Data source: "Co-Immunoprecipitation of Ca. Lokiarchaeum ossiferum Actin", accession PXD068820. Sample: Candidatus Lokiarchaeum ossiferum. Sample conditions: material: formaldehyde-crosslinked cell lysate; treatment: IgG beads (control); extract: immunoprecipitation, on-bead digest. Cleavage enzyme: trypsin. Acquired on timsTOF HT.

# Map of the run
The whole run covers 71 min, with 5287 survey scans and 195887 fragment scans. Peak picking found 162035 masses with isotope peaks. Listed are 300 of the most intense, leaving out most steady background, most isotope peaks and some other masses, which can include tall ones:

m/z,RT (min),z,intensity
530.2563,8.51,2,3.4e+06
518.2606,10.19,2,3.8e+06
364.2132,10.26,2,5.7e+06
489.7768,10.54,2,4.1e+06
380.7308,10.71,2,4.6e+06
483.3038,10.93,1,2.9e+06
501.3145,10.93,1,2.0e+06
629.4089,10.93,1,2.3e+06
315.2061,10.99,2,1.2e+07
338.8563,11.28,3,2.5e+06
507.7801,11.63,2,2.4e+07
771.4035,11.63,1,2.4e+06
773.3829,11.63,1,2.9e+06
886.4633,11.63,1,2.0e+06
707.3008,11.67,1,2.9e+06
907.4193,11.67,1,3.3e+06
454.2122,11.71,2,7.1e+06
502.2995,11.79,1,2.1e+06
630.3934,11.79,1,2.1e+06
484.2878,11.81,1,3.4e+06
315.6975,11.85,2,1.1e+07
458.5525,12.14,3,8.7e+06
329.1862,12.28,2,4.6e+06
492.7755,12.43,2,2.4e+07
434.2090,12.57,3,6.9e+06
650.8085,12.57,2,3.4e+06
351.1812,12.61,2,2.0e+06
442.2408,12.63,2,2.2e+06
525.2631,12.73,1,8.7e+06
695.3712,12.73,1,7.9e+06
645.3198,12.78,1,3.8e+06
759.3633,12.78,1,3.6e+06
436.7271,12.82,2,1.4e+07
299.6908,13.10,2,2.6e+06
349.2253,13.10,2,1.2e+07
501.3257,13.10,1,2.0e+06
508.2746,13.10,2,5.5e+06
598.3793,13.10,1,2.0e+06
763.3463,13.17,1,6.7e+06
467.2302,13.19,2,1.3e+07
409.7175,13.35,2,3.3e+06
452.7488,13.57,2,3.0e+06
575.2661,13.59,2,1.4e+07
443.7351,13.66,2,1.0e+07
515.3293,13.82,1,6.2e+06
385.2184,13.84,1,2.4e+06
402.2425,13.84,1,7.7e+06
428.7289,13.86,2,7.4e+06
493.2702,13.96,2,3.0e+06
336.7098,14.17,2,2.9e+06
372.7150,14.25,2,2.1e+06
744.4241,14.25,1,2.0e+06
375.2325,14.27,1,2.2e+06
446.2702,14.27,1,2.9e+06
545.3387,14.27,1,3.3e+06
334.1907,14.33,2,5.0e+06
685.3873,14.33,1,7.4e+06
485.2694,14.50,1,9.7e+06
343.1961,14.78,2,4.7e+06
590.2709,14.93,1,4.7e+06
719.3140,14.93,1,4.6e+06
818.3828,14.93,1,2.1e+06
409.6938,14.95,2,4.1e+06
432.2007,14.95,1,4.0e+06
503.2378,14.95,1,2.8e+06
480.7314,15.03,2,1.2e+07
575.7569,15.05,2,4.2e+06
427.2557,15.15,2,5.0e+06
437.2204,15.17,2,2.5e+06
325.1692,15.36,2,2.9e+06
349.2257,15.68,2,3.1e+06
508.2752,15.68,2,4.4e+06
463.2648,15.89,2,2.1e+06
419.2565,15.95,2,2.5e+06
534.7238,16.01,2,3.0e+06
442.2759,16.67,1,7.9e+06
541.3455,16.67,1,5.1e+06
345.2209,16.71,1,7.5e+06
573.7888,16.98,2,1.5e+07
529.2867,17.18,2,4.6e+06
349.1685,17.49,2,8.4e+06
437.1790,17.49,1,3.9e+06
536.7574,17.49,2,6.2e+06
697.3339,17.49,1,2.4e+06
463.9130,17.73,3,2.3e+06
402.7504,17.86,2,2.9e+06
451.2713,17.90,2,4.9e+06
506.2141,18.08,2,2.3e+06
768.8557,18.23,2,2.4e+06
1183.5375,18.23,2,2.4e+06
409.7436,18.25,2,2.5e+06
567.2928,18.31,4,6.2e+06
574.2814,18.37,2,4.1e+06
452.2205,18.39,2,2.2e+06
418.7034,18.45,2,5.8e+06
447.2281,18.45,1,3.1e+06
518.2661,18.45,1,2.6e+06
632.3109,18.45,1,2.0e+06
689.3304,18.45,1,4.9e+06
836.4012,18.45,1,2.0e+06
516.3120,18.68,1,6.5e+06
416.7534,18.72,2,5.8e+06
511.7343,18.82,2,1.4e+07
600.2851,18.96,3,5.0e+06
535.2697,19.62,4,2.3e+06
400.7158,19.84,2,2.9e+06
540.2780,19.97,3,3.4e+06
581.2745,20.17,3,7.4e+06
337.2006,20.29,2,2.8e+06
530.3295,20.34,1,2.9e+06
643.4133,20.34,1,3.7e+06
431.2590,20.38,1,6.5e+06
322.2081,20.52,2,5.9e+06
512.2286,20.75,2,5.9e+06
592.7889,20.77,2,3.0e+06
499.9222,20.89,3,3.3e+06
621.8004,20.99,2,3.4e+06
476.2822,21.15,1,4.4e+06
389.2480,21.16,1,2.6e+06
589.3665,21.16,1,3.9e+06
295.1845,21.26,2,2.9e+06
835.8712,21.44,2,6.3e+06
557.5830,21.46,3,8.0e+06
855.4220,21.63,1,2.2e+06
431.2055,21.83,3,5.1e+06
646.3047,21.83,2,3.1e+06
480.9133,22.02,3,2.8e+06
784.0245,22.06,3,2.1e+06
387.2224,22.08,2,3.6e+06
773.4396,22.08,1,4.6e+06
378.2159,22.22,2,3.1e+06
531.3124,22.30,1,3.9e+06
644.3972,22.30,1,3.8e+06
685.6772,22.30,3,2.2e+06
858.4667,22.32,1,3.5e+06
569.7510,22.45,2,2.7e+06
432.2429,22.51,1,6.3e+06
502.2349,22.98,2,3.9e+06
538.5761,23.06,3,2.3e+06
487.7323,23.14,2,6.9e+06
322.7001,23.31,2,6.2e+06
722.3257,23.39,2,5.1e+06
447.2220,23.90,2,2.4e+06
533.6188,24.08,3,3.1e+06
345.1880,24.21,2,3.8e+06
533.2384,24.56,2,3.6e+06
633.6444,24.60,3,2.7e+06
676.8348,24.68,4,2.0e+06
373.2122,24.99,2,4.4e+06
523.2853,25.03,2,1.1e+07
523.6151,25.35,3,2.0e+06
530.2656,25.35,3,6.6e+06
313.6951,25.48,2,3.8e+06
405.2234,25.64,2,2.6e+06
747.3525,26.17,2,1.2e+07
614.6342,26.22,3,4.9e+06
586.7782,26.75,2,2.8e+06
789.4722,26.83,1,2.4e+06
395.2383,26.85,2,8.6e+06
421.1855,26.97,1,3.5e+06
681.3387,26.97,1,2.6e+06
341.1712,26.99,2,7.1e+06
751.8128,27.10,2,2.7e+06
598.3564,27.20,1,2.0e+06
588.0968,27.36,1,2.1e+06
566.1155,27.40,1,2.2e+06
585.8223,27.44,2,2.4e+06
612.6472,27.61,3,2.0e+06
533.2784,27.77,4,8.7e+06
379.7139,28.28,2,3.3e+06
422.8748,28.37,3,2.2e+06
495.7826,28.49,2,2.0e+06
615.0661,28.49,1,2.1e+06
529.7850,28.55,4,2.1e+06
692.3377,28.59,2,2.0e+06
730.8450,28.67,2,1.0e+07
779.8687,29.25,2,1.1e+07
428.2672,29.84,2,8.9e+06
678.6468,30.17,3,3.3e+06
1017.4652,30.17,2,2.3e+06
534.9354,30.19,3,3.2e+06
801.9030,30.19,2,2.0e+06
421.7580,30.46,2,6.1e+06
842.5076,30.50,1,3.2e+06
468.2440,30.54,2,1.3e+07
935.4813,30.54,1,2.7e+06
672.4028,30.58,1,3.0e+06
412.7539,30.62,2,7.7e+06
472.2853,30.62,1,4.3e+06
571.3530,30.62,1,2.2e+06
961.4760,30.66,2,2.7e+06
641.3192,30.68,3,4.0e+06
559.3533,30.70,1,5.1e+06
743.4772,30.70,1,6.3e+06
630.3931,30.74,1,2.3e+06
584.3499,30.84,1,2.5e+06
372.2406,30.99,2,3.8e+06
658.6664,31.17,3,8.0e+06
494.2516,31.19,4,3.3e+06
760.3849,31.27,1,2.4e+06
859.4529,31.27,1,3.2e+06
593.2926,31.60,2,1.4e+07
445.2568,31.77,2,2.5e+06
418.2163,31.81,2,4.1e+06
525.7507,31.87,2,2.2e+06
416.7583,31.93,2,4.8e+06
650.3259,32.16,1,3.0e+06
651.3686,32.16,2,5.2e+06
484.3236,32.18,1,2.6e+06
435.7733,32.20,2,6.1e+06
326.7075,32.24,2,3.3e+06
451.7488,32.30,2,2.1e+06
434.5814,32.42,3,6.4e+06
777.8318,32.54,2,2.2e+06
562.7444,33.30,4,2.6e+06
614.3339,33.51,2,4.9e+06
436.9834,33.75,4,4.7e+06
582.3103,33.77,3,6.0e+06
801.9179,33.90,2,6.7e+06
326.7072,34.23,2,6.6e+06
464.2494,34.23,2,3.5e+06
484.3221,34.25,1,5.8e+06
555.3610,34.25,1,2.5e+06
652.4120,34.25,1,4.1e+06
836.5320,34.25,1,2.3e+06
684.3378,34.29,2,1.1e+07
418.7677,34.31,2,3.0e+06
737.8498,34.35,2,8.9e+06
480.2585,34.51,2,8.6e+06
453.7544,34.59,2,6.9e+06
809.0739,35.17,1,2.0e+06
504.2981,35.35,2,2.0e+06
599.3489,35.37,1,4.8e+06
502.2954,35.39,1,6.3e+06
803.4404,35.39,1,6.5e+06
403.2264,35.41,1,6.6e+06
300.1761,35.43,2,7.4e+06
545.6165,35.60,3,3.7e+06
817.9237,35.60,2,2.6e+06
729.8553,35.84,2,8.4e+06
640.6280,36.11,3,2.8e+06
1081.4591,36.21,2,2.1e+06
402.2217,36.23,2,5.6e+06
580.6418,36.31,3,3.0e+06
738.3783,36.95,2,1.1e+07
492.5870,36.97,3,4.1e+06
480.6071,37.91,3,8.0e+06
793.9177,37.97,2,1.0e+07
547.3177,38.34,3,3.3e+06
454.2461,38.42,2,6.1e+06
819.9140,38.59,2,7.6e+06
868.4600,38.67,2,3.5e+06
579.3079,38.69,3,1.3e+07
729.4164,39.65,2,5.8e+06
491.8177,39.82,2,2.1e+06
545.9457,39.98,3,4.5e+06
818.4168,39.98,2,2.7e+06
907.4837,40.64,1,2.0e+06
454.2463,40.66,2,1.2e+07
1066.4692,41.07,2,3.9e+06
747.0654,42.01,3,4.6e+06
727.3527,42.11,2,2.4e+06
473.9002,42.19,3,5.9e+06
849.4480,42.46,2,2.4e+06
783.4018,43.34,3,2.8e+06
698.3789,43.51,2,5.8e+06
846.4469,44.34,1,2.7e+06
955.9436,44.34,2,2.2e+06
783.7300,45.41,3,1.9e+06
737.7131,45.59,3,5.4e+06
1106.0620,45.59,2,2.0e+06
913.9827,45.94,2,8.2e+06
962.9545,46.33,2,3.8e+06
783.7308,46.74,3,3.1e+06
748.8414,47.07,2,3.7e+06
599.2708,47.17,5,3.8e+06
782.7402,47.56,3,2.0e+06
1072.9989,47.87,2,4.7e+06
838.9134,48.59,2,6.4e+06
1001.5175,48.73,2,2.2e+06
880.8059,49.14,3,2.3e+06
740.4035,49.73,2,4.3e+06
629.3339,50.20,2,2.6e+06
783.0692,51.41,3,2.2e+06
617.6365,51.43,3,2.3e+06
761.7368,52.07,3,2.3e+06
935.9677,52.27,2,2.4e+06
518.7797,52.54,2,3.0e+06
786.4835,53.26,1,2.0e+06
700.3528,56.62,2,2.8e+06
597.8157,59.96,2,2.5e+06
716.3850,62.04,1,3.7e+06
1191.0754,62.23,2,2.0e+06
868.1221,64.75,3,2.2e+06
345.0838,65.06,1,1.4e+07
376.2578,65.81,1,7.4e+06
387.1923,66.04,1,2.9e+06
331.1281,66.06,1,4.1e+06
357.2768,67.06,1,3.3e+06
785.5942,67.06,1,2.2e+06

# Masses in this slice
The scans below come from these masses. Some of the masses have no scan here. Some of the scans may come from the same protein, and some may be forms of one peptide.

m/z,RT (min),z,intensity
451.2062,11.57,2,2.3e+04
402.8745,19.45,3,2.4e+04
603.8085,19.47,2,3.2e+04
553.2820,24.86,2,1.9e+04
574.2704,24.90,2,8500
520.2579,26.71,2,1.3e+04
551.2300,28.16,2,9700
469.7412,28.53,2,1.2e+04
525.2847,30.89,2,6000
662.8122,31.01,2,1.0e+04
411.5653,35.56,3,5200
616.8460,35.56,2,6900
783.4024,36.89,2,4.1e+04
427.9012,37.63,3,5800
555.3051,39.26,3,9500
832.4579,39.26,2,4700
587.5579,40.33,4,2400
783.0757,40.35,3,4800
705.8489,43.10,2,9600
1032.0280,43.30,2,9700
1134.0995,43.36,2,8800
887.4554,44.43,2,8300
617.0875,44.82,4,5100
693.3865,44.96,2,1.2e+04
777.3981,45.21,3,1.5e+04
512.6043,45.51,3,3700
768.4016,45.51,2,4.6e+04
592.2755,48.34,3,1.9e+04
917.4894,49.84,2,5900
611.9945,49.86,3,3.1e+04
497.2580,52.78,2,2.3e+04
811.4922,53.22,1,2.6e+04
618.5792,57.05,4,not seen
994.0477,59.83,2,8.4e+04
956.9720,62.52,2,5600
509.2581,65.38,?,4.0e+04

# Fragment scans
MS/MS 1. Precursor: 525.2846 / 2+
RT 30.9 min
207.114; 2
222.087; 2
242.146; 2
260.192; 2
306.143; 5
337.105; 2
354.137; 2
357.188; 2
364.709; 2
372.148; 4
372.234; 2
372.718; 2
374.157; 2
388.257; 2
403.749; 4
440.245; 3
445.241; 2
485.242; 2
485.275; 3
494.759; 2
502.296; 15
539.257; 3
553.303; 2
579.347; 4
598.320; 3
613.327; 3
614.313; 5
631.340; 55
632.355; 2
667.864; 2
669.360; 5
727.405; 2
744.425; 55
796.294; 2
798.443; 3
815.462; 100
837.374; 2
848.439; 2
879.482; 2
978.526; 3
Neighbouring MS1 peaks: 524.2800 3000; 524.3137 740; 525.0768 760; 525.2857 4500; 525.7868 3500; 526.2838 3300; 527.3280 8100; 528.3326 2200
Identified fragments: y2 +LK 260.192, y3 +Q 388.257, y4 +N 502.296, y5 +E 631.340, y6 +I 744.425, y6(2+) 372.718, y7 +A 815.462, y8 +Y 978.526, b3 +AYA 306.143, y4-17 485.275, y5-18 613.327, y5-17 614.313, y6-17 727.405, y7-17 798.443, a2 207.114, internal-ENQ 372.148
Rank 1: AYAIENQLK - 0.99

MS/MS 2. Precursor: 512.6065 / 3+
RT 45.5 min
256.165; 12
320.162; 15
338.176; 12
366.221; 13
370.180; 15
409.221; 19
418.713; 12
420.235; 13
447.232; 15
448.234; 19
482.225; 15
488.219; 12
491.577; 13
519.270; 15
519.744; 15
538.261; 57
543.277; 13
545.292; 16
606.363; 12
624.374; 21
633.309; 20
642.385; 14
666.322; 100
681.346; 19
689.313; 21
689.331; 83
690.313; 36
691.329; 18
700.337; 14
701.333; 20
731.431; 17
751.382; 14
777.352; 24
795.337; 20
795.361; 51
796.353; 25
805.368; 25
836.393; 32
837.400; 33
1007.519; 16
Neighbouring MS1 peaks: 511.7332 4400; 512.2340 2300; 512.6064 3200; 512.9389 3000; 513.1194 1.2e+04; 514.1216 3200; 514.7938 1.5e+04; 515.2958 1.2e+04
Identified fragments: y2 +YR 338.176, y3 +A 409.221, y4 +E 538.261, y6 +GA 666.322, y7 +E 795.361, y9 +IV 1007.519, b7 642.385, y7-18 777.352, y10-17(2+) 545.292, b7-18 624.374
Rank 1: AGVTTVIVEGAEAYR - 0.99

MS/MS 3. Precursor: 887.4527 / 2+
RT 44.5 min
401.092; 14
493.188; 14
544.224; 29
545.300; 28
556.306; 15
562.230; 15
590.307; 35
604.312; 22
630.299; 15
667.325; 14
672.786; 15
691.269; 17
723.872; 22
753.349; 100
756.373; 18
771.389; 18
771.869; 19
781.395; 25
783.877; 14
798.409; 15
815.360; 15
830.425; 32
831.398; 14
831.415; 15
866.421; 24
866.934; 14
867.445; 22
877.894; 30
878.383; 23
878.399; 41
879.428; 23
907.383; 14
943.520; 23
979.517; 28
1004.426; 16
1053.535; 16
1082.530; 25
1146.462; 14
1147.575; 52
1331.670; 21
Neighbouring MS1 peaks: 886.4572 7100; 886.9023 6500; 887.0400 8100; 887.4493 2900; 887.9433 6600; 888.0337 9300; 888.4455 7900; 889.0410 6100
Identified fragments: y4 545.300, y7 +DAV 830.425, y8 +L 943.520, b8 831.398, y14-18(2+) 771.389, y14-17(2+) 771.869
Rank 1: LTTNGESQLDAVLQER - 0.60

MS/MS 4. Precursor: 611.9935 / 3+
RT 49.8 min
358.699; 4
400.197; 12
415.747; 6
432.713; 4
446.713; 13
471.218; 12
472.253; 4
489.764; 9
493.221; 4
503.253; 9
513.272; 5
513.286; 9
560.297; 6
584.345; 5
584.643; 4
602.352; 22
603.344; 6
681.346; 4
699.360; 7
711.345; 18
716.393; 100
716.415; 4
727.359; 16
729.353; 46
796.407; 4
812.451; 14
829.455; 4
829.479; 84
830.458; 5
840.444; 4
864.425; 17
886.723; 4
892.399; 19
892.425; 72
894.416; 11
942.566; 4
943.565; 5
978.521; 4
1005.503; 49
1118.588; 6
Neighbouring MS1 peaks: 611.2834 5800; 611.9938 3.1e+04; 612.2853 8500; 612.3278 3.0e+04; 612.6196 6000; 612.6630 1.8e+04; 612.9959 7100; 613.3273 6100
Identified fragments: y5 602.352, y6 +N 716.393, y6(2+) 358.699, y7 +L 829.479, y8 +L 942.566, b3 +VYH 400.197, b4 +L 513.286, b6 +SE 729.353, b7 +Y 892.425, b7(2+) 446.713, b8 +L 1005.503, b8(2+) 503.253, b9 +L 1118.588, b11(2+) +NE 681.346, y5-18 584.345, y6-17 699.360, y7-17 812.451, b6-18 711.345, a7 864.425, internal-LNEN 471.218
Rank 1: VYHLSEYLLNENLVK - 0.99

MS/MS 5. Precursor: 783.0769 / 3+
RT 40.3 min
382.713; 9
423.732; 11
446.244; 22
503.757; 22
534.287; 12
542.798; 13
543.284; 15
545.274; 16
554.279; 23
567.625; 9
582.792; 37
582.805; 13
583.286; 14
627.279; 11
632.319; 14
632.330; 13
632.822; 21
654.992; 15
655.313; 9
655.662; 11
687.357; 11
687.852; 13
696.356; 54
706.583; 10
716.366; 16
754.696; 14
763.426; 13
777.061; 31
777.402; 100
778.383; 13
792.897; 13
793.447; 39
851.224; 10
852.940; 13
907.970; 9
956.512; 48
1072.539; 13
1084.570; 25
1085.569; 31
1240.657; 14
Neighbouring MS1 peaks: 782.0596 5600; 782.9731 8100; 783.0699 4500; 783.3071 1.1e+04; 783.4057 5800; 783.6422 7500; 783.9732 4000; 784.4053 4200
Identified fragments: y7 793.447, y8 +Y 956.512, y9 +Q 1084.570, y11 +GV 1240.657, y14(2+) +QDT 792.897, b6 763.426, b7(2+) +Q 446.244, b8(2+) +D 503.757, b9(2+) +T 554.279, b10(2+) +G 582.792, b11(2+) +V 632.330, b12(2+) +Q 696.356, b15(2+) +YFI 907.970, b9-18(2+) 545.274, b12-18(2+) 687.357, p-17(3+) 777.402, b12-18(2+)+i 687.852, y9+i 1085.569
Rank 1: QRLHEVQDTGVQYFITTSPK - 0.90

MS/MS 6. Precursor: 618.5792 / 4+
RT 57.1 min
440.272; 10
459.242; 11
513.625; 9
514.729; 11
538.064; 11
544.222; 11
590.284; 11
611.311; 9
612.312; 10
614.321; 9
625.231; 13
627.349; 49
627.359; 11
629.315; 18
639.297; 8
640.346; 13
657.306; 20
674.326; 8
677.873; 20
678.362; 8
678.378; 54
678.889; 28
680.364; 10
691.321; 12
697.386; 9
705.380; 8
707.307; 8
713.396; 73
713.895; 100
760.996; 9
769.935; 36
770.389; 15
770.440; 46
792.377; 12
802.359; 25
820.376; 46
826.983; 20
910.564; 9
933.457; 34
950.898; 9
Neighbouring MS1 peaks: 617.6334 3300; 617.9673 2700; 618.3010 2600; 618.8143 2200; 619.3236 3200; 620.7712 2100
Identified fragments: y3 +HRK 440.272, y11(2+) 627.349, y12(2+) +T 677.873, y13(2+) +A 713.396, y14(2+) +I 769.935, y14(3+) 513.625, b5 544.222, b6 +L 657.306, b7 +Y 820.376, b8 +L 933.457, b6-18 639.297, b7-18 802.359, a6 629.315, a7 792.377, p-17(4+) 614.321, y13(2+)+i 713.895, y14(2+)+i 770.440
Rank 1: IEGEDLYLIATSEQTLAALHRK - 0.90

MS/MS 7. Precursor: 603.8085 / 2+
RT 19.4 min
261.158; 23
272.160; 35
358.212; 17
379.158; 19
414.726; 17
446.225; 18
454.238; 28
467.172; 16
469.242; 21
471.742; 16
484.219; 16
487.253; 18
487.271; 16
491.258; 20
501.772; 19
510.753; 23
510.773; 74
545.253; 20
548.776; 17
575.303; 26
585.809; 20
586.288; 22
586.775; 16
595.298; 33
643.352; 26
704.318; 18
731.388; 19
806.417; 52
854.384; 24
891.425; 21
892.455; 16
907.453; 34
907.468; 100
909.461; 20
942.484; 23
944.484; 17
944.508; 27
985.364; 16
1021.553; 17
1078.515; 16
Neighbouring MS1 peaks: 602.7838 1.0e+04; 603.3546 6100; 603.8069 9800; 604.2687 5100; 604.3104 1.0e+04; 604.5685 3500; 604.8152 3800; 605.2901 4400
Identified fragments: y2 +NK 261.158, y3 +P 358.212, y4 +E 487.253, y5 +R 643.352, y6 +Y 806.417, y7 +T 907.468, y7(2+) 454.238, y9(2+) +EI 575.303, y4-18 469.242, y8-18(2+) 501.772, a3 272.160, p-17(2+) 595.298
Rank 1: GEITYREPNK - 0.99

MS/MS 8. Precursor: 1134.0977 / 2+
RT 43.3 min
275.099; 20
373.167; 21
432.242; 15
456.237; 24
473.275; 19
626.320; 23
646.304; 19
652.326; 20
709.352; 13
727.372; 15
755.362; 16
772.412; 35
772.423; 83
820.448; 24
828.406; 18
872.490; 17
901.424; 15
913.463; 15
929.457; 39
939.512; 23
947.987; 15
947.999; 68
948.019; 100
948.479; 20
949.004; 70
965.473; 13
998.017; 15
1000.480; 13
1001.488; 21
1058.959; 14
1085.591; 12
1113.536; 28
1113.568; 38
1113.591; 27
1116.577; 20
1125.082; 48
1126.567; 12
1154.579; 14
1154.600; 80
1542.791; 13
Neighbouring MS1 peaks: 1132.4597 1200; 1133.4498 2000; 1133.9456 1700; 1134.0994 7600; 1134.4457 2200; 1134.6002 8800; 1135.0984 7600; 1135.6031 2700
Identified fragments: y4 432.242, y8 772.423, y12 1154.600, y20(2+) 948.019, b4 373.167, b7 +PVG 626.320, b8 +T 727.372, b9 +T 828.406, b10 +T 929.457, b11 +A 1000.480, b12 +I 1113.568, y20-17(2+) 939.512, b8-18 709.352, p-18(2+) 1125.082
Rank 1: SDAVPVGTTTAIPDAVPATAPSTK - 0.90

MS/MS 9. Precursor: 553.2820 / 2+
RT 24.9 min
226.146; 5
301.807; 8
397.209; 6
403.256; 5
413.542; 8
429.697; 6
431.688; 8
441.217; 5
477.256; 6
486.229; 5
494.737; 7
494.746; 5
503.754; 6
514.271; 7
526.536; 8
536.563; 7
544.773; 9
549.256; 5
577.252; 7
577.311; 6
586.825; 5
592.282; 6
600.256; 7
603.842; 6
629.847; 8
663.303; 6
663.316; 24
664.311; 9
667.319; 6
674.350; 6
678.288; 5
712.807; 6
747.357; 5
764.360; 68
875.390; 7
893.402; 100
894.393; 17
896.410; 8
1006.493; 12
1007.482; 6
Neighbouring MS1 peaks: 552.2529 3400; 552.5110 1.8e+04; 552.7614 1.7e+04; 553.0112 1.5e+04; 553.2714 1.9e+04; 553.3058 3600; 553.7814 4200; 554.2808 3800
Identified fragments: y4 477.256, y5 +D 592.282, y6 +A 663.316, y7 +T 764.360, y8 +E 893.402, y9 +L 1006.493, y9(2+) 503.754, y8-18 875.390, y9-18(2+) 494.746, p-17(2+) 544.773
Rank 1: VLETADQAMK - 0.99

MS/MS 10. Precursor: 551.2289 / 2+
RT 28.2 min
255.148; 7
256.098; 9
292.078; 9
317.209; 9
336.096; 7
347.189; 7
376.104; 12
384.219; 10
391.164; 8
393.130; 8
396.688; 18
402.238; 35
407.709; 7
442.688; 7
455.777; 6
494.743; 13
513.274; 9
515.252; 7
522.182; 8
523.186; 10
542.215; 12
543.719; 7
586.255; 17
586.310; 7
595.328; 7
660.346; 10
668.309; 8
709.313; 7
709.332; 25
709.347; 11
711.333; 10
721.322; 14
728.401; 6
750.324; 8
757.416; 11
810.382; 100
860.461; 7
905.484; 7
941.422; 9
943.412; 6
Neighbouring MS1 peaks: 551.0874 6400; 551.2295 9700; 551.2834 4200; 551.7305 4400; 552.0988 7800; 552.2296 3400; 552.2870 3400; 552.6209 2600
Identified fragments: y4 402.238, y6 +FC[+57.0215] 709.332, y7 +T 810.382, y8 +M 941.422, b2 +C[+57.0215]M 292.078, b3 +T 393.130, y4-18 384.219, y7-18(2+) 396.688, b4-18 522.182
Rank 1: C[+57.0215]MTFC[+57.0215]PASK - 0.99

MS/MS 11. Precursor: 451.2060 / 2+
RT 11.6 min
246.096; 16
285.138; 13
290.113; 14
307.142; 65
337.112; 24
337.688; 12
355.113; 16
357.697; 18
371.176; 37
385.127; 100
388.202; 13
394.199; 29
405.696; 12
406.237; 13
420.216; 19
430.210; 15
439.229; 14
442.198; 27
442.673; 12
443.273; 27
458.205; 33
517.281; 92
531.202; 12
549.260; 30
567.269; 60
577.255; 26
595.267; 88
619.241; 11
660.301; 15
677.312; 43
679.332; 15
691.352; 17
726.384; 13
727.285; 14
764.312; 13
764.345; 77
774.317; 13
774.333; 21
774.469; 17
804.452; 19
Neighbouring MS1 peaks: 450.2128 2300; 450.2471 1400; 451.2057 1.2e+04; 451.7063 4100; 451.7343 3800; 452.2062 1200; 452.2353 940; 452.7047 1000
Identified fragments: y2 +C[+57.0215]K 307.142, y4 +PI 517.281, y5 +C[+57.0215] 677.312, y6 +S 764.345, b3 +HSC[+57.0215] 385.127, b5 +PI 595.267, b5-18 577.255, a5 567.269, p-18(2+) 442.198, internal-C[+57.0215]PI 371.176, internal-SC[+57.0215]PI 458.205, internal-C[+57.0215]PIC[+57.0215] 531.202
Rank 1: HSC[+57.0215]PIC[+57.0215]K - 0.98

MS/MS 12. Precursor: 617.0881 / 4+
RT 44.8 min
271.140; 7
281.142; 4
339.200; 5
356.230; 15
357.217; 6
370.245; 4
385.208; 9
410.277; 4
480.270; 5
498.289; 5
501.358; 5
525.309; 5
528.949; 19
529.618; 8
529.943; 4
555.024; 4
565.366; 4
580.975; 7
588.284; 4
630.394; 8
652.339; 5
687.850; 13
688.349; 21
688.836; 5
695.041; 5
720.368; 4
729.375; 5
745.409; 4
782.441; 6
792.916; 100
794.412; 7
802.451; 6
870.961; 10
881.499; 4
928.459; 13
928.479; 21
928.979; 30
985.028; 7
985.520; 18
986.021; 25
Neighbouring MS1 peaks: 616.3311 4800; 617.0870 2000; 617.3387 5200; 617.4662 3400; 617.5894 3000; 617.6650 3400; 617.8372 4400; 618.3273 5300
Identified fragments: y4 501.358, y5 +E 630.394, y6 +D 745.409, y7 +G 802.451, y10(2+) +DEE 588.284, y11(2+) +K 652.339, y12(2+) +A 687.850, y14(2+) +PI 792.916, y14(3+) 528.949, y16(2+) +GV 870.961, y16(3+) 580.975, y17(2+) +D 928.479, y18(2+) +I 985.028, b3 +VGN 271.140, b8 782.441, b9 +V 881.499, internal-IDGV 385.208, internal-PIAK 410.277, internal-PIAKD 525.309, y17(2+)+i 928.979
Rank 1: VGNILIDGVPIAKDEEGDEVVRK - 0.99

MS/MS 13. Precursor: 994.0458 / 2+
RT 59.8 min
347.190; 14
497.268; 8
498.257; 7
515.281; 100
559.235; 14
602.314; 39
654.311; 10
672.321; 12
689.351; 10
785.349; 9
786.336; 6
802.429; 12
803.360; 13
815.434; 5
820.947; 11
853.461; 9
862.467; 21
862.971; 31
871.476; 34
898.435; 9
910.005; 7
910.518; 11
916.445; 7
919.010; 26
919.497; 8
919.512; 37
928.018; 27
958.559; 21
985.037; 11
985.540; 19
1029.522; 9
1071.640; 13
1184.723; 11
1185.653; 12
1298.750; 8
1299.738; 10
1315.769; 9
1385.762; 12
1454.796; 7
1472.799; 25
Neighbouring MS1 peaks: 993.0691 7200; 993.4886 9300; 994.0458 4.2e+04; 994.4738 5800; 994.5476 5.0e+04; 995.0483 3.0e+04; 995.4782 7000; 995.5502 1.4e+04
Identified fragments: y5 602.314, y6 +S 689.351, y10 1185.653, b12 1298.750, y6-17 672.321, p-18(2+) 985.037, p-17(2+) 985.540
Rank 1: HQILGPGVNLIRSPLC[+57.0215]GR - 0.60

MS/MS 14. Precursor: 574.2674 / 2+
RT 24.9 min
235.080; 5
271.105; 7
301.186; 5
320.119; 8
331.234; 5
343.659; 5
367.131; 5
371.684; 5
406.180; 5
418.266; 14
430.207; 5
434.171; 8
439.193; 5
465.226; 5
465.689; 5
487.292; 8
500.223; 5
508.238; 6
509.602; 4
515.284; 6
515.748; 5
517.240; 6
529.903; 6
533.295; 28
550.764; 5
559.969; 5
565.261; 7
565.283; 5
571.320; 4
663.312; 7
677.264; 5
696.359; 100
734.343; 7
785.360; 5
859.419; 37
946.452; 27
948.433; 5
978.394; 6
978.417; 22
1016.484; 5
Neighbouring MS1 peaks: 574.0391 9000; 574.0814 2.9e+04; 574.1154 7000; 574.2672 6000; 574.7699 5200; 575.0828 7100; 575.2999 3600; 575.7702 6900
Identified fragments: no ion series assigned
Rank 1: none found

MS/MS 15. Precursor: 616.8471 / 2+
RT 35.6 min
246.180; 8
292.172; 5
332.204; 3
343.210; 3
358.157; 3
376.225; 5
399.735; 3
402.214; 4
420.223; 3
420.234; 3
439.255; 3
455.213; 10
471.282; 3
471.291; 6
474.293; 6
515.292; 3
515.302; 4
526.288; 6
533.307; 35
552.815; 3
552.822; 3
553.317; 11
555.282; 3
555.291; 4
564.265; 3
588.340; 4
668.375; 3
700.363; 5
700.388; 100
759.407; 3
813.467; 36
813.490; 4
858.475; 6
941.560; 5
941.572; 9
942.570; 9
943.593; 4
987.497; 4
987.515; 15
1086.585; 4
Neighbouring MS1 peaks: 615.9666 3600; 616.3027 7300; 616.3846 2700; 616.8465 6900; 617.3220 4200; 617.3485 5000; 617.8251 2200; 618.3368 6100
Identified fragments: y2 +VK 246.180, y4 +VE 474.293, y6 +PE 700.388, y7 +L 813.467, y8 +K 941.572, y8(2+) 471.291, y9(2+) +Y 552.822, y10(2+) +A 588.340, b4 420.223, b5 +L 533.307, b7 +PE 759.407, b8 +V 858.475, b9 +E 987.515, b10 +V 1086.585, b4-18 402.214, b5-18 515.302, internal-LPEV 439.255, internal-PEVE 455.213, y8+i 942.570
Rank 1: GAYKLPEVEVK - 0.99

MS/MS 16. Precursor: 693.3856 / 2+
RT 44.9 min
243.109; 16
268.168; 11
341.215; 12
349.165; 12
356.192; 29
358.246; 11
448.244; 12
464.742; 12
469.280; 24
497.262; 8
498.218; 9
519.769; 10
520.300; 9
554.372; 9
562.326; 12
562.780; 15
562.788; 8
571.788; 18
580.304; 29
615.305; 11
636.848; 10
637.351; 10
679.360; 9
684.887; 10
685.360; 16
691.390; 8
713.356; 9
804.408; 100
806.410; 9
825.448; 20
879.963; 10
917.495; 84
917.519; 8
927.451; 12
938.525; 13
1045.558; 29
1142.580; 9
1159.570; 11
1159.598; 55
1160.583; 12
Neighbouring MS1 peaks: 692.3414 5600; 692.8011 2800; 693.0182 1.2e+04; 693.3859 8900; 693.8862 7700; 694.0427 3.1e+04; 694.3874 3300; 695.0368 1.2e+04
Identified fragments: y3 +DSK 349.165, y4 +V 448.244, y7 +DQI 804.408, y8 +I 917.495, y9 +Q 1045.558, y10 +N 1159.598, y10(2+) 580.304, y11(2+) +L 636.848, b3 +ILN 341.215, b4 +Q 469.280, b7 +IDQ 825.448, b8 +I 938.525, y10-17 1142.580, y10-17(2+) 571.788, internal-NQ 243.109, internal-LNQ 356.192, y11(2+)+i 637.351
Rank 1: ILNQIDQIVDSK - 0.99

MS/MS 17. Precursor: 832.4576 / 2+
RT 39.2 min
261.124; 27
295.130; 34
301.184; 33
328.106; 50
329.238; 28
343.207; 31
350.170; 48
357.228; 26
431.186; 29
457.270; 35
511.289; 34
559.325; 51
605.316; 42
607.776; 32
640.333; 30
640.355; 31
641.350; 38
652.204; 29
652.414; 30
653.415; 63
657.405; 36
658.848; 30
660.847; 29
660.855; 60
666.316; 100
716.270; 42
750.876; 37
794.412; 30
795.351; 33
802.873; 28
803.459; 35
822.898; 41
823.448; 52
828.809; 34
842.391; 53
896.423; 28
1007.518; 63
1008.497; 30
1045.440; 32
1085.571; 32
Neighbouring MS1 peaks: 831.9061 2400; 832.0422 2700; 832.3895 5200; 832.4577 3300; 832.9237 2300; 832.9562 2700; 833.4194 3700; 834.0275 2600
Against scan 2, this peptide measures about 128.10 Da heavier. Recurring here: that scan's y6, y7 and y9.
Identified fragments: y6 666.316, y7 +E 795.351, y9 +IV 1007.518, b5 457.270, b7 +TV 657.405, b7-17 640.355, p-18(2+) 823.448
Rank 1: KAGVTTVIVEGAEAYR - 0.90

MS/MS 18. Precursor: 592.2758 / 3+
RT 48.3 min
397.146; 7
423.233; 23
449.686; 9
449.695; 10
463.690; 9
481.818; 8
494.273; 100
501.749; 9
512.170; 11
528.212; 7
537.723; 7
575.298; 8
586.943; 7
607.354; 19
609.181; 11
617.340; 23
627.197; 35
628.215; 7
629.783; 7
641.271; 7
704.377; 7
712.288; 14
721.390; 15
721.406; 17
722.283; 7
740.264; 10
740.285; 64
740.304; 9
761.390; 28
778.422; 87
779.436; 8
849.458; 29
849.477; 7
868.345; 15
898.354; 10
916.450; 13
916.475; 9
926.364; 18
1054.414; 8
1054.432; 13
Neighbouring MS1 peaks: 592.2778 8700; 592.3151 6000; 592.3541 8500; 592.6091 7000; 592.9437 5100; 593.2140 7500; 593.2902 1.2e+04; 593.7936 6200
Identified fragments: y3 +TFR 423.233, y4 +A 494.273, y5 +I 607.354, y6 +N 721.406, y7 +G 778.422, y8 +A 849.458, b4 397.146, b5 +D 512.170, b6 +D 627.197, b7 +L 740.285, b8 +W 926.364, b8(2+) 463.690, b10 +AG 1054.414, b12(2+) +NI 641.271, y6-17 704.377, y7-17 761.390, b6-18 609.181, b7-18 722.283, a7 712.288
Rank 1: DSGHDDLWAGNIATFR - 0.99

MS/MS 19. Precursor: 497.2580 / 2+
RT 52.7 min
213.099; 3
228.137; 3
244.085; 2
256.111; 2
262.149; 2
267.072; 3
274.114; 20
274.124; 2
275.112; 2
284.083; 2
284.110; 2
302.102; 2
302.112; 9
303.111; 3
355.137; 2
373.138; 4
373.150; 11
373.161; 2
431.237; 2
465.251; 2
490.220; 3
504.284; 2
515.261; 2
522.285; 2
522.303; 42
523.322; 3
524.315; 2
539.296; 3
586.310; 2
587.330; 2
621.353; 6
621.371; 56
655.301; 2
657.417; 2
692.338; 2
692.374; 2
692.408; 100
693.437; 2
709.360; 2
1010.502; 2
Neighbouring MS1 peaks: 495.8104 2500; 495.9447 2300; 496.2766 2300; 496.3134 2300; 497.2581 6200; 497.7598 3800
Identified fragments: y2 +SR 262.149, y4 +FL 522.303, y5 +V 621.371, y6 +A 692.408, b2 +DW 302.112, b3 +A 373.150, y7-17(2+) 431.237, b3-18 355.137
Rank 1: DWAVFLSR - 0.98

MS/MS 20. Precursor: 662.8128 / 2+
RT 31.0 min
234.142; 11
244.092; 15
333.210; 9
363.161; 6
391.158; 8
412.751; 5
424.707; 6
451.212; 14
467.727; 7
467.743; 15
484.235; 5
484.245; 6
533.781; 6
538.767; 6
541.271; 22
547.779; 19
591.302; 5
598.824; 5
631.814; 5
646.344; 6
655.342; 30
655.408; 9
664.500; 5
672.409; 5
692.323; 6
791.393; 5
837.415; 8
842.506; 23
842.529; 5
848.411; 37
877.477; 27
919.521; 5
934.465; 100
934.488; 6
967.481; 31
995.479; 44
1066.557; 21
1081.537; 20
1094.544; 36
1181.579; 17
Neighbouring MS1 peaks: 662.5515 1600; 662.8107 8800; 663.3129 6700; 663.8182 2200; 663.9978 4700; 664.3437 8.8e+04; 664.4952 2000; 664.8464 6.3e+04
Identified fragments: y8 837.415, y9 +P 934.465, y9(2+) 467.743, y10 +F 1081.537, y10(2+) 541.271, b2 +NE 244.092, b3 +F 391.158, a3 363.161
Rank 1: NEFPGSC[+57.0215]TTLAK - 0.70

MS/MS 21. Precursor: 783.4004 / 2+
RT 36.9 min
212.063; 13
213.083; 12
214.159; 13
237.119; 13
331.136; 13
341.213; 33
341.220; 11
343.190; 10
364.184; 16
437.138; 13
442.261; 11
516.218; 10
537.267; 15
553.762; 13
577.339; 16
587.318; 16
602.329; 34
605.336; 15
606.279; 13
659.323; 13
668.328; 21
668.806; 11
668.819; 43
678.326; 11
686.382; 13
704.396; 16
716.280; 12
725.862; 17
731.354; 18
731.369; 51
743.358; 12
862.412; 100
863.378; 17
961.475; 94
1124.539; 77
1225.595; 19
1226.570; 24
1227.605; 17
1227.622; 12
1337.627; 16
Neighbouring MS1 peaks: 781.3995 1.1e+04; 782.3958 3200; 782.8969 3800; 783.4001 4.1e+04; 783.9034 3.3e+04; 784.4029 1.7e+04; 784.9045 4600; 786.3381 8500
Identified fragments: y5 602.329, y6 +E 731.369, y7 +M 862.412, y8 +V 961.475, y9 +Y 1124.539, y10 +T 1225.595, b3 +VIQ 341.220, b4 +T 442.261, b5 +Y 605.336, b6 +V 704.396, y9-18(2+) 553.762, y11-18(2+) 668.328, y11-17(2+) 668.819, b5-18 587.318, b6-18 686.382, a5 577.339
Rank 1: VIQTYVMENNNLK - 0.99

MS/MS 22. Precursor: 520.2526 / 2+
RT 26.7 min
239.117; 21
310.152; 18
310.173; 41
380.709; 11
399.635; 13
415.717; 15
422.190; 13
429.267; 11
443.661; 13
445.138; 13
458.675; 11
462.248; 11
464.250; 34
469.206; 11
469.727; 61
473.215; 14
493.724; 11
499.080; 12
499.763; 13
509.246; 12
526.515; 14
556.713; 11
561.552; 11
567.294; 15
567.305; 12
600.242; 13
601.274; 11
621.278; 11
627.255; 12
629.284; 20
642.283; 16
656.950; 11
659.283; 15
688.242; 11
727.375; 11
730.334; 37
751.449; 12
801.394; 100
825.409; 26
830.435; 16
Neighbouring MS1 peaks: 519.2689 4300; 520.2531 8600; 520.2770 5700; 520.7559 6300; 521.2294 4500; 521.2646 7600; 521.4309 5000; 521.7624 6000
Identified fragments: y2 +YK 310.173, y4 +WA 567.294, y6 +AY 801.394, y7(2+) +H 469.727, b2 +TH 239.117, b3 +A 310.152, b4 +Y 473.215, b6 +WA 730.334
Rank 1: THAYWAYK - 0.99

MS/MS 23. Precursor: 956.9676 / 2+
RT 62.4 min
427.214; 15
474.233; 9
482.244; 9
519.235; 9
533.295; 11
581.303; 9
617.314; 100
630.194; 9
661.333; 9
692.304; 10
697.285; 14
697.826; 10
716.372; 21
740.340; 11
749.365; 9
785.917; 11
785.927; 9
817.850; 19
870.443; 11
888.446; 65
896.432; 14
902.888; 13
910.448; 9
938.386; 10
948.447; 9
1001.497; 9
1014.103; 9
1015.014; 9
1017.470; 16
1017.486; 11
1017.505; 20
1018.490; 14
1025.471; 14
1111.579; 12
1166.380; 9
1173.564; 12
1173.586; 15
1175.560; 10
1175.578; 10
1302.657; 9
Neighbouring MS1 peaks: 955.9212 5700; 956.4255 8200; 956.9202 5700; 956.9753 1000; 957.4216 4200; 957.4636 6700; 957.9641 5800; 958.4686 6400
Identified fragments: y8 888.446, y9 +E 1017.486, y11 +GV 1173.586, b6 740.340, b8 +GV 896.432, b9 +E 1025.471, y8-18 870.443, p-17(2+) 948.447, y9+i 1018.490
Rank 1: GYLFMQGVEPGMDDLLK - 0.60

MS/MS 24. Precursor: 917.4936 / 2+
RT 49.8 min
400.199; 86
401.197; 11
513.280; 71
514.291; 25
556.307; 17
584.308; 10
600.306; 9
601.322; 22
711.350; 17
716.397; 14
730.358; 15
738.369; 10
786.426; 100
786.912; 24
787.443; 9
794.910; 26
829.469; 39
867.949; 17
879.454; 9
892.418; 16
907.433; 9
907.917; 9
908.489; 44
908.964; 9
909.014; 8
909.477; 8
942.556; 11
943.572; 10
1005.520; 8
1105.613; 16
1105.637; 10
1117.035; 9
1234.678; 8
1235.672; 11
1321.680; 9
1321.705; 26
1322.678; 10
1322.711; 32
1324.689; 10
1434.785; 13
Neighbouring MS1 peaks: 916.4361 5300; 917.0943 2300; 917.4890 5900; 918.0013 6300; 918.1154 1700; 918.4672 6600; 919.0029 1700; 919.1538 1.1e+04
Same neutral mass as scan 4, at another charge and at about the same time. Recurring here: scan 4's b3, b4, b7, b8, y6, y7 and y8.
Identified fragments: y6 716.397, y7 +L 829.469, y8 +L 942.556, y9 +Y 1105.613, y10 +E 1234.678, y11 +S 1321.705, y12 +L 1434.785, y13(2+) +H 786.426, y14(2+) +Y 867.949, b3 +VYH 400.199, b4 +L 513.280, b5 +S 600.306, b7 +EY 892.418, b8 +L 1005.520, b12(2+) 738.369, b13(2+) +L 794.910, b6-18 711.350, p-18(2+) 908.489, p-17(2+) 908.964, y10+i 1235.672, y11+i 1322.711
Rank 1: VYHLSEYLLNENLVK - 0.99

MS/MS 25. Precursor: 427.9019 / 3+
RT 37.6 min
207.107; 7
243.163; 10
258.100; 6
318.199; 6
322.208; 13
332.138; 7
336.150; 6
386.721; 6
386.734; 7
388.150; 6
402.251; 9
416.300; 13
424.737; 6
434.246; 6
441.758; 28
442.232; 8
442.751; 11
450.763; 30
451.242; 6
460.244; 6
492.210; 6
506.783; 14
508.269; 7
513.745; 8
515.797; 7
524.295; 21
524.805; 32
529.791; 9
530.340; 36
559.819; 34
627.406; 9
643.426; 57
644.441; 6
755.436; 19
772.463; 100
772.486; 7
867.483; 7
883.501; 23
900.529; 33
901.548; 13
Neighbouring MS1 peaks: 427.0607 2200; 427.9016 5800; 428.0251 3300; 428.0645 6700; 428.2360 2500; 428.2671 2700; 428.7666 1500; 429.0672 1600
Identified fragments: y3 +LRK 416.300, y4 +N 530.340, y5 +L 643.426, y6 +E 772.463, y6(2+) 386.734, y7 +Q 900.529, y7(2+) 450.763, y8(2+) +F 524.295, y9(2+) +A 559.819, y6-17 755.436, y7-17 883.501, y7-18(2+) 441.758, y8-17(2+) 515.797
Rank 1: YAFQELNLRK - 0.99

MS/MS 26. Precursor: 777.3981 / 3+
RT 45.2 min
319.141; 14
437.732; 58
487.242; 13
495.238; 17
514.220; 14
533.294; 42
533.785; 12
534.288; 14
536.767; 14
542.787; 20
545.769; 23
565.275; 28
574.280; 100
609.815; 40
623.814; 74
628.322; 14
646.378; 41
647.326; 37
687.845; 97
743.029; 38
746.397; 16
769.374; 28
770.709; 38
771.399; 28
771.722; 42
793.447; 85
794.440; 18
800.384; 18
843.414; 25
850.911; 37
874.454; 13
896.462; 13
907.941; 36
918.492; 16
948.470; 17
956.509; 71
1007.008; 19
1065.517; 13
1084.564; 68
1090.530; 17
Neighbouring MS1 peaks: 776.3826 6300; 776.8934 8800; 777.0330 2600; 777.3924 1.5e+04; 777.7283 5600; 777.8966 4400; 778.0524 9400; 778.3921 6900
Against scan 5, this peptide measures about 17.04 Da lighter. The peaks in common include that scan's y7, y8 and y9. Moved by the same mass, divided by the ion's charge: that scan's b6 to 746.397, b7(2+) to 437.732, b9(2+) to 545.769, b10(2+) to 574.280, b11(2+) to 623.814.
Identified fragments: y5 533.294, y6 +I 646.378, y7 +F 793.447, y8 +Y 956.509, y9 +Q 1084.564, y9(2+) 542.787, b5 647.326, b6 +V 746.397, b7 +Q 874.454, b7(2+) 437.732, b9 +DT 1090.530, b9(2+) 545.769, b10(2+) +G 574.280, b11(2+) +V 623.814, b12(2+) +Q 687.845, b13(2+) +Y 769.374, y9-18(2+) 533.785, b9-18(2+) 536.767, b10-18(2+) 565.275, p-18(3+) 771.399, p-17(3+) 771.722, y9-18(2+)+i 534.288
Rank 1: [-17.0265]-QRLHEVQDTGVQYFITTSPK - 0.99

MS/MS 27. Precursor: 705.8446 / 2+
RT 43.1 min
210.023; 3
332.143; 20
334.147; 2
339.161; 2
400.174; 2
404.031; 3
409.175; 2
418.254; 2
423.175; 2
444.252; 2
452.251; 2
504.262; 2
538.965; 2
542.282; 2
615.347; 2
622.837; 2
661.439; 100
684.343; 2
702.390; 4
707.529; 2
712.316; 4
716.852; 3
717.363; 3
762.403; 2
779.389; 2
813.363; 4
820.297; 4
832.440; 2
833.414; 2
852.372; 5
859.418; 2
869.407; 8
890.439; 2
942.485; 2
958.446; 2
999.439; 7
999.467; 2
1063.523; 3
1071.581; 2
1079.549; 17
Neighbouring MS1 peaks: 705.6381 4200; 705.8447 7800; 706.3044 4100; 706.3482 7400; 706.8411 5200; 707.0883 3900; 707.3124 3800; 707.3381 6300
Identified fragments: y3 +PTD 332.143, y5 +PI 542.282, b7 684.343, b9 +NA 869.407, b11 +PI 1079.549, b9-17 852.372
Rank 1: GLGLDNNNAPIPTD - 0.60

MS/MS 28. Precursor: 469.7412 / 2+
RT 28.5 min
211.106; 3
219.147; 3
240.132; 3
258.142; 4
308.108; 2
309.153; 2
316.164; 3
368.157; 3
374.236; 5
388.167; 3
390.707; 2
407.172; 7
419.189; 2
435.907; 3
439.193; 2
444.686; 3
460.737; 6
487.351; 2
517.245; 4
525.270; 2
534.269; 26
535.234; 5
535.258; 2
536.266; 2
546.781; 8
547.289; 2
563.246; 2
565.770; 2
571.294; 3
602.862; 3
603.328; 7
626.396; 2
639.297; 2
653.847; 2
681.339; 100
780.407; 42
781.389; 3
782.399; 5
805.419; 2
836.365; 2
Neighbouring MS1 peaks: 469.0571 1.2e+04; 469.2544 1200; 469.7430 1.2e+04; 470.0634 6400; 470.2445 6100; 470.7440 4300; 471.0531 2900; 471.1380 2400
Identified fragments: y3 +VQK 374.236, y4 +C[+57.0215] 534.269, y5 +F 681.339, y6 +V 780.407, y6(2+) 390.707, b3 +GTV 258.142, y4-17 517.245, b3-18 240.132, p-18(2+) 460.737, internal-FC[+57.0215] 308.108, internal-C[+57.0215]VQ 388.167, internal-VFC[+57.0215] 407.172, internal-FC[+57.0215]VQ 535.234
Rank 1: GTVFC[+57.0215]VQK - 0.98

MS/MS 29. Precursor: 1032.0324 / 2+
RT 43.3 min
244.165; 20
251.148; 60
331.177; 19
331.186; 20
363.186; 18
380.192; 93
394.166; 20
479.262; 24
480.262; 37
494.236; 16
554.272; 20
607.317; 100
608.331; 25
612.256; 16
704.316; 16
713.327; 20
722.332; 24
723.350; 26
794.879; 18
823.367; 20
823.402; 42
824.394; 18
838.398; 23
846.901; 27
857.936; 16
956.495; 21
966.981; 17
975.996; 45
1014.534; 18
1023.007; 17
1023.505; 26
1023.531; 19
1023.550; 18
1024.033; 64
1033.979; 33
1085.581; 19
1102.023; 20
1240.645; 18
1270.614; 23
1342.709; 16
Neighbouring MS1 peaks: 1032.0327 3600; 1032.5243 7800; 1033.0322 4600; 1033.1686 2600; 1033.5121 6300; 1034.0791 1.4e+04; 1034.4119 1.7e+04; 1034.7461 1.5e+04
Against scan 5, the neutral mass is about 284.16 Da lighter. Recurring here: scan 5's y8 and y11. Moved by the same mass, divided by the ion's charge: scan 5's b6 to 479.262 (b4 here), b12(2+) to 554.272 (b10(2+) here).
Identified fragments: y2 +PK 244.165, y8 956.495, y11 +GVQ 1240.645, b2 +LH 251.148, b3 +E 380.192, b4 +V 479.262, b5 +Q 607.317, b7 +DT 823.402, b10(2+) +GVQ 554.272, b11 +Y 1270.614, y17-17(2+) 966.981, b15-18(2+) 857.936, p-18(2+) 1023.007, p-17(2+) 1023.505, internal-HEVQ 494.236
Rank 1: LHEVQDTGVQYFITTSPK - 0.90

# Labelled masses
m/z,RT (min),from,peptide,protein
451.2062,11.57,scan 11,HSC[+57.0215]PIC[+57.0215]K,RING-type domain-containing protein (A0ABY6HS92)
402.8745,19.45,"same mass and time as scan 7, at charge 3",GEITYREPNK,gatD
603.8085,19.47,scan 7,GEITYREPNK,gatD
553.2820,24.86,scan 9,VLETADQAMK,ATP-binding protein (A0ABY6HY34)
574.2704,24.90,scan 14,unknown,-
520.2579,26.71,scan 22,THAYWAYK,ATP-binding protein (A0ABY6HY34)
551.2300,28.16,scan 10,C[+57.0215]MTFC[+57.0215]PASK,Dihydromethanophenazine:CoB--CoM heterodisulfide reductase subunit D (A0ABY6HLL8)
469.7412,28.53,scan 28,GTVFC[+57.0215]VQK,RING-type domain-containing protein (A0ABY6HS92)
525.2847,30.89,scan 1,AYAIENQLK,Dihydromethanophenazine:CoB--CoM heterodisulfide reductase subunit D (A0ABY6HLL8)
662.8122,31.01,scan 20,NEFPGSC[+57.0215]TTLAK (uncertain),"Dihydromethanophenazine:CoB--CoM heterodisulfide reductase subunit D (A0ABY6HLL8), if the peptide is right"
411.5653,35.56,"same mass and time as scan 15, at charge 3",GAYKLPEVEVK,gatD
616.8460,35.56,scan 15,GAYKLPEVEVK,gatD
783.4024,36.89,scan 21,VIQTYVMENNNLK,RING-type domain-containing protein (A0ABY6HS92)
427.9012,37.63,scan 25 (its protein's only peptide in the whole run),YAFQELNLRK,N-acetyltransferase domain-containing protein (A0ABY6HN95) (rests on one peptide)
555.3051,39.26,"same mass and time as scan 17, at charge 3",KAGVTTVIVEGAEAYR,Dihydromethanophenazine:CoB--CoM heterodisulfide reductase subunit D (A0ABY6HLL8)
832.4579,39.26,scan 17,KAGVTTVIVEGAEAYR,Dihydromethanophenazine:CoB--CoM heterodisulfide reductase subunit D (A0ABY6HLL8)
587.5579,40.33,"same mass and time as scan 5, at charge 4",QRLHEVQDTGVQYFITTSPK,Dihydromethanophenazine:CoB--CoM heterodisulfide reductase subunit D (A0ABY6HLL8)
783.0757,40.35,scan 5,QRLHEVQDTGVQYFITTSPK,Dihydromethanophenazine:CoB--CoM heterodisulfide reductase subunit D (A0ABY6HLL8)
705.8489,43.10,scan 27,GLGLDNNNAPIPTD (uncertain),"RING-type domain-containing protein (A0ABY6HS92), if the peptide is right"
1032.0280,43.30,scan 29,LHEVQDTGVQYFITTSPK,Dihydromethanophenazine:CoB--CoM heterodisulfide reductase subunit D (A0ABY6HLL8)
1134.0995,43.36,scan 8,SDAVPVGTTTAIPDAVPATAPSTK,ATP-binding protein (A0ABY6HY34)
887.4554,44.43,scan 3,LTTNGESQLDAVLQER (uncertain),"DZANK-type domain-containing protein (A0ABY6HXH1), if the peptide is right"
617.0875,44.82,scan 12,VGNILIDGVPIAKDEEGDEVVRK,Serine--tRNA ligase (A0ABY6HSQ2)
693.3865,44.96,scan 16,ILNQIDQIVDSK,Uncharacterized protein (A0ABY6HRV2)
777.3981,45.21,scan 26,[-17.0265]-QRLHEVQDTGVQYFITTSPK,Dihydromethanophenazine:CoB--CoM heterodisulfide reductase subunit D (A0ABY6HLL8)
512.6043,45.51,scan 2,AGVTTVIVEGAEAYR,Dihydromethanophenazine:CoB--CoM heterodisulfide reductase subunit D (A0ABY6HLL8)
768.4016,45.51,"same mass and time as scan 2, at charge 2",AGVTTVIVEGAEAYR,Dihydromethanophenazine:CoB--CoM heterodisulfide reductase subunit D (A0ABY6HLL8)
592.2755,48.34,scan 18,DSGHDDLWAGNIATFR,Dihydromethanophenazine:CoB--CoM heterodisulfide reductase subunit D (A0ABY6HLL8)
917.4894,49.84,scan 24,VYHLSEYLLNENLVK,Dihydromethanophenazine:CoB--CoM heterodisulfide reductase subunit D (A0ABY6HLL8)
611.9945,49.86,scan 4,VYHLSEYLLNENLVK,Dihydromethanophenazine:CoB--CoM heterodisulfide reductase subunit D (A0ABY6HLL8)
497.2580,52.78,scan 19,DWAVFLSR,Dihydromethanophenazine:CoB--CoM heterodisulfide reductase subunit D (A0ABY6HLL8)
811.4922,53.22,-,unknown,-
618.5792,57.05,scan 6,IEGEDLYLIATSEQTLAALHRK,Serine--tRNA ligase (A0ABY6HSQ2)
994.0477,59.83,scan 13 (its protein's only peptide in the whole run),HQILGPGVNLIRSPLC[+57.0215]GR (uncertain),"Fibronectin type III-like domain-containing protein (A0ABY6HP09), if the peptide is right (rests on one peptide)"
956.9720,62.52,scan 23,GYLFMQGVEPGMDDLLK (uncertain),"gatD, if the peptide is right"
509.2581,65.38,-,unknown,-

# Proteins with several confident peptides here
- Scans 1, 2, 4, 5, 10, 17, 18, 19, 24, 26 and 29: 9 peptides of Dihydromethanophenazine:CoB--CoM heterodisulfide reductase subunit D (NEF87_000687, A0ABY6HLL8). These scans cover residues 66-74, 90-98, 191-206, 218-233, 250-264, 338-357 and 373-380 of its 383 residues. Scan 20 may belong here too.
- Scans 6 and 12: 2 peptides of Serine--tRNA ligase (NEF87_002830, A0ABY6HSQ2). These scans cover residues 105-127 and 221-242 of its 430 residues.
- Scans 7 and 15: 2 peptides of Glutamyl-tRNA(Gln) amidotransferase subunit D (gatD, A0ABY6HUC2). These scans cover residues 86-96 and 437-446 of its 475 residues. Scan 23 may belong here too.
- Scans 8, 9 and 22: 3 peptides of ATP-binding protein (NEF87_004730, A0ABY6HY34). These scans cover residues 78-85, 296-305 and 395-418 of its 626 residues.
- Scans 11, 21 and 28: 3 peptides of RING-type domain-containing protein (NEF87_002665, A0ABY6HS92). These scans cover residues 39-51, 78-85 and 160-166 of its 181 residues. Scan 27 may belong here too.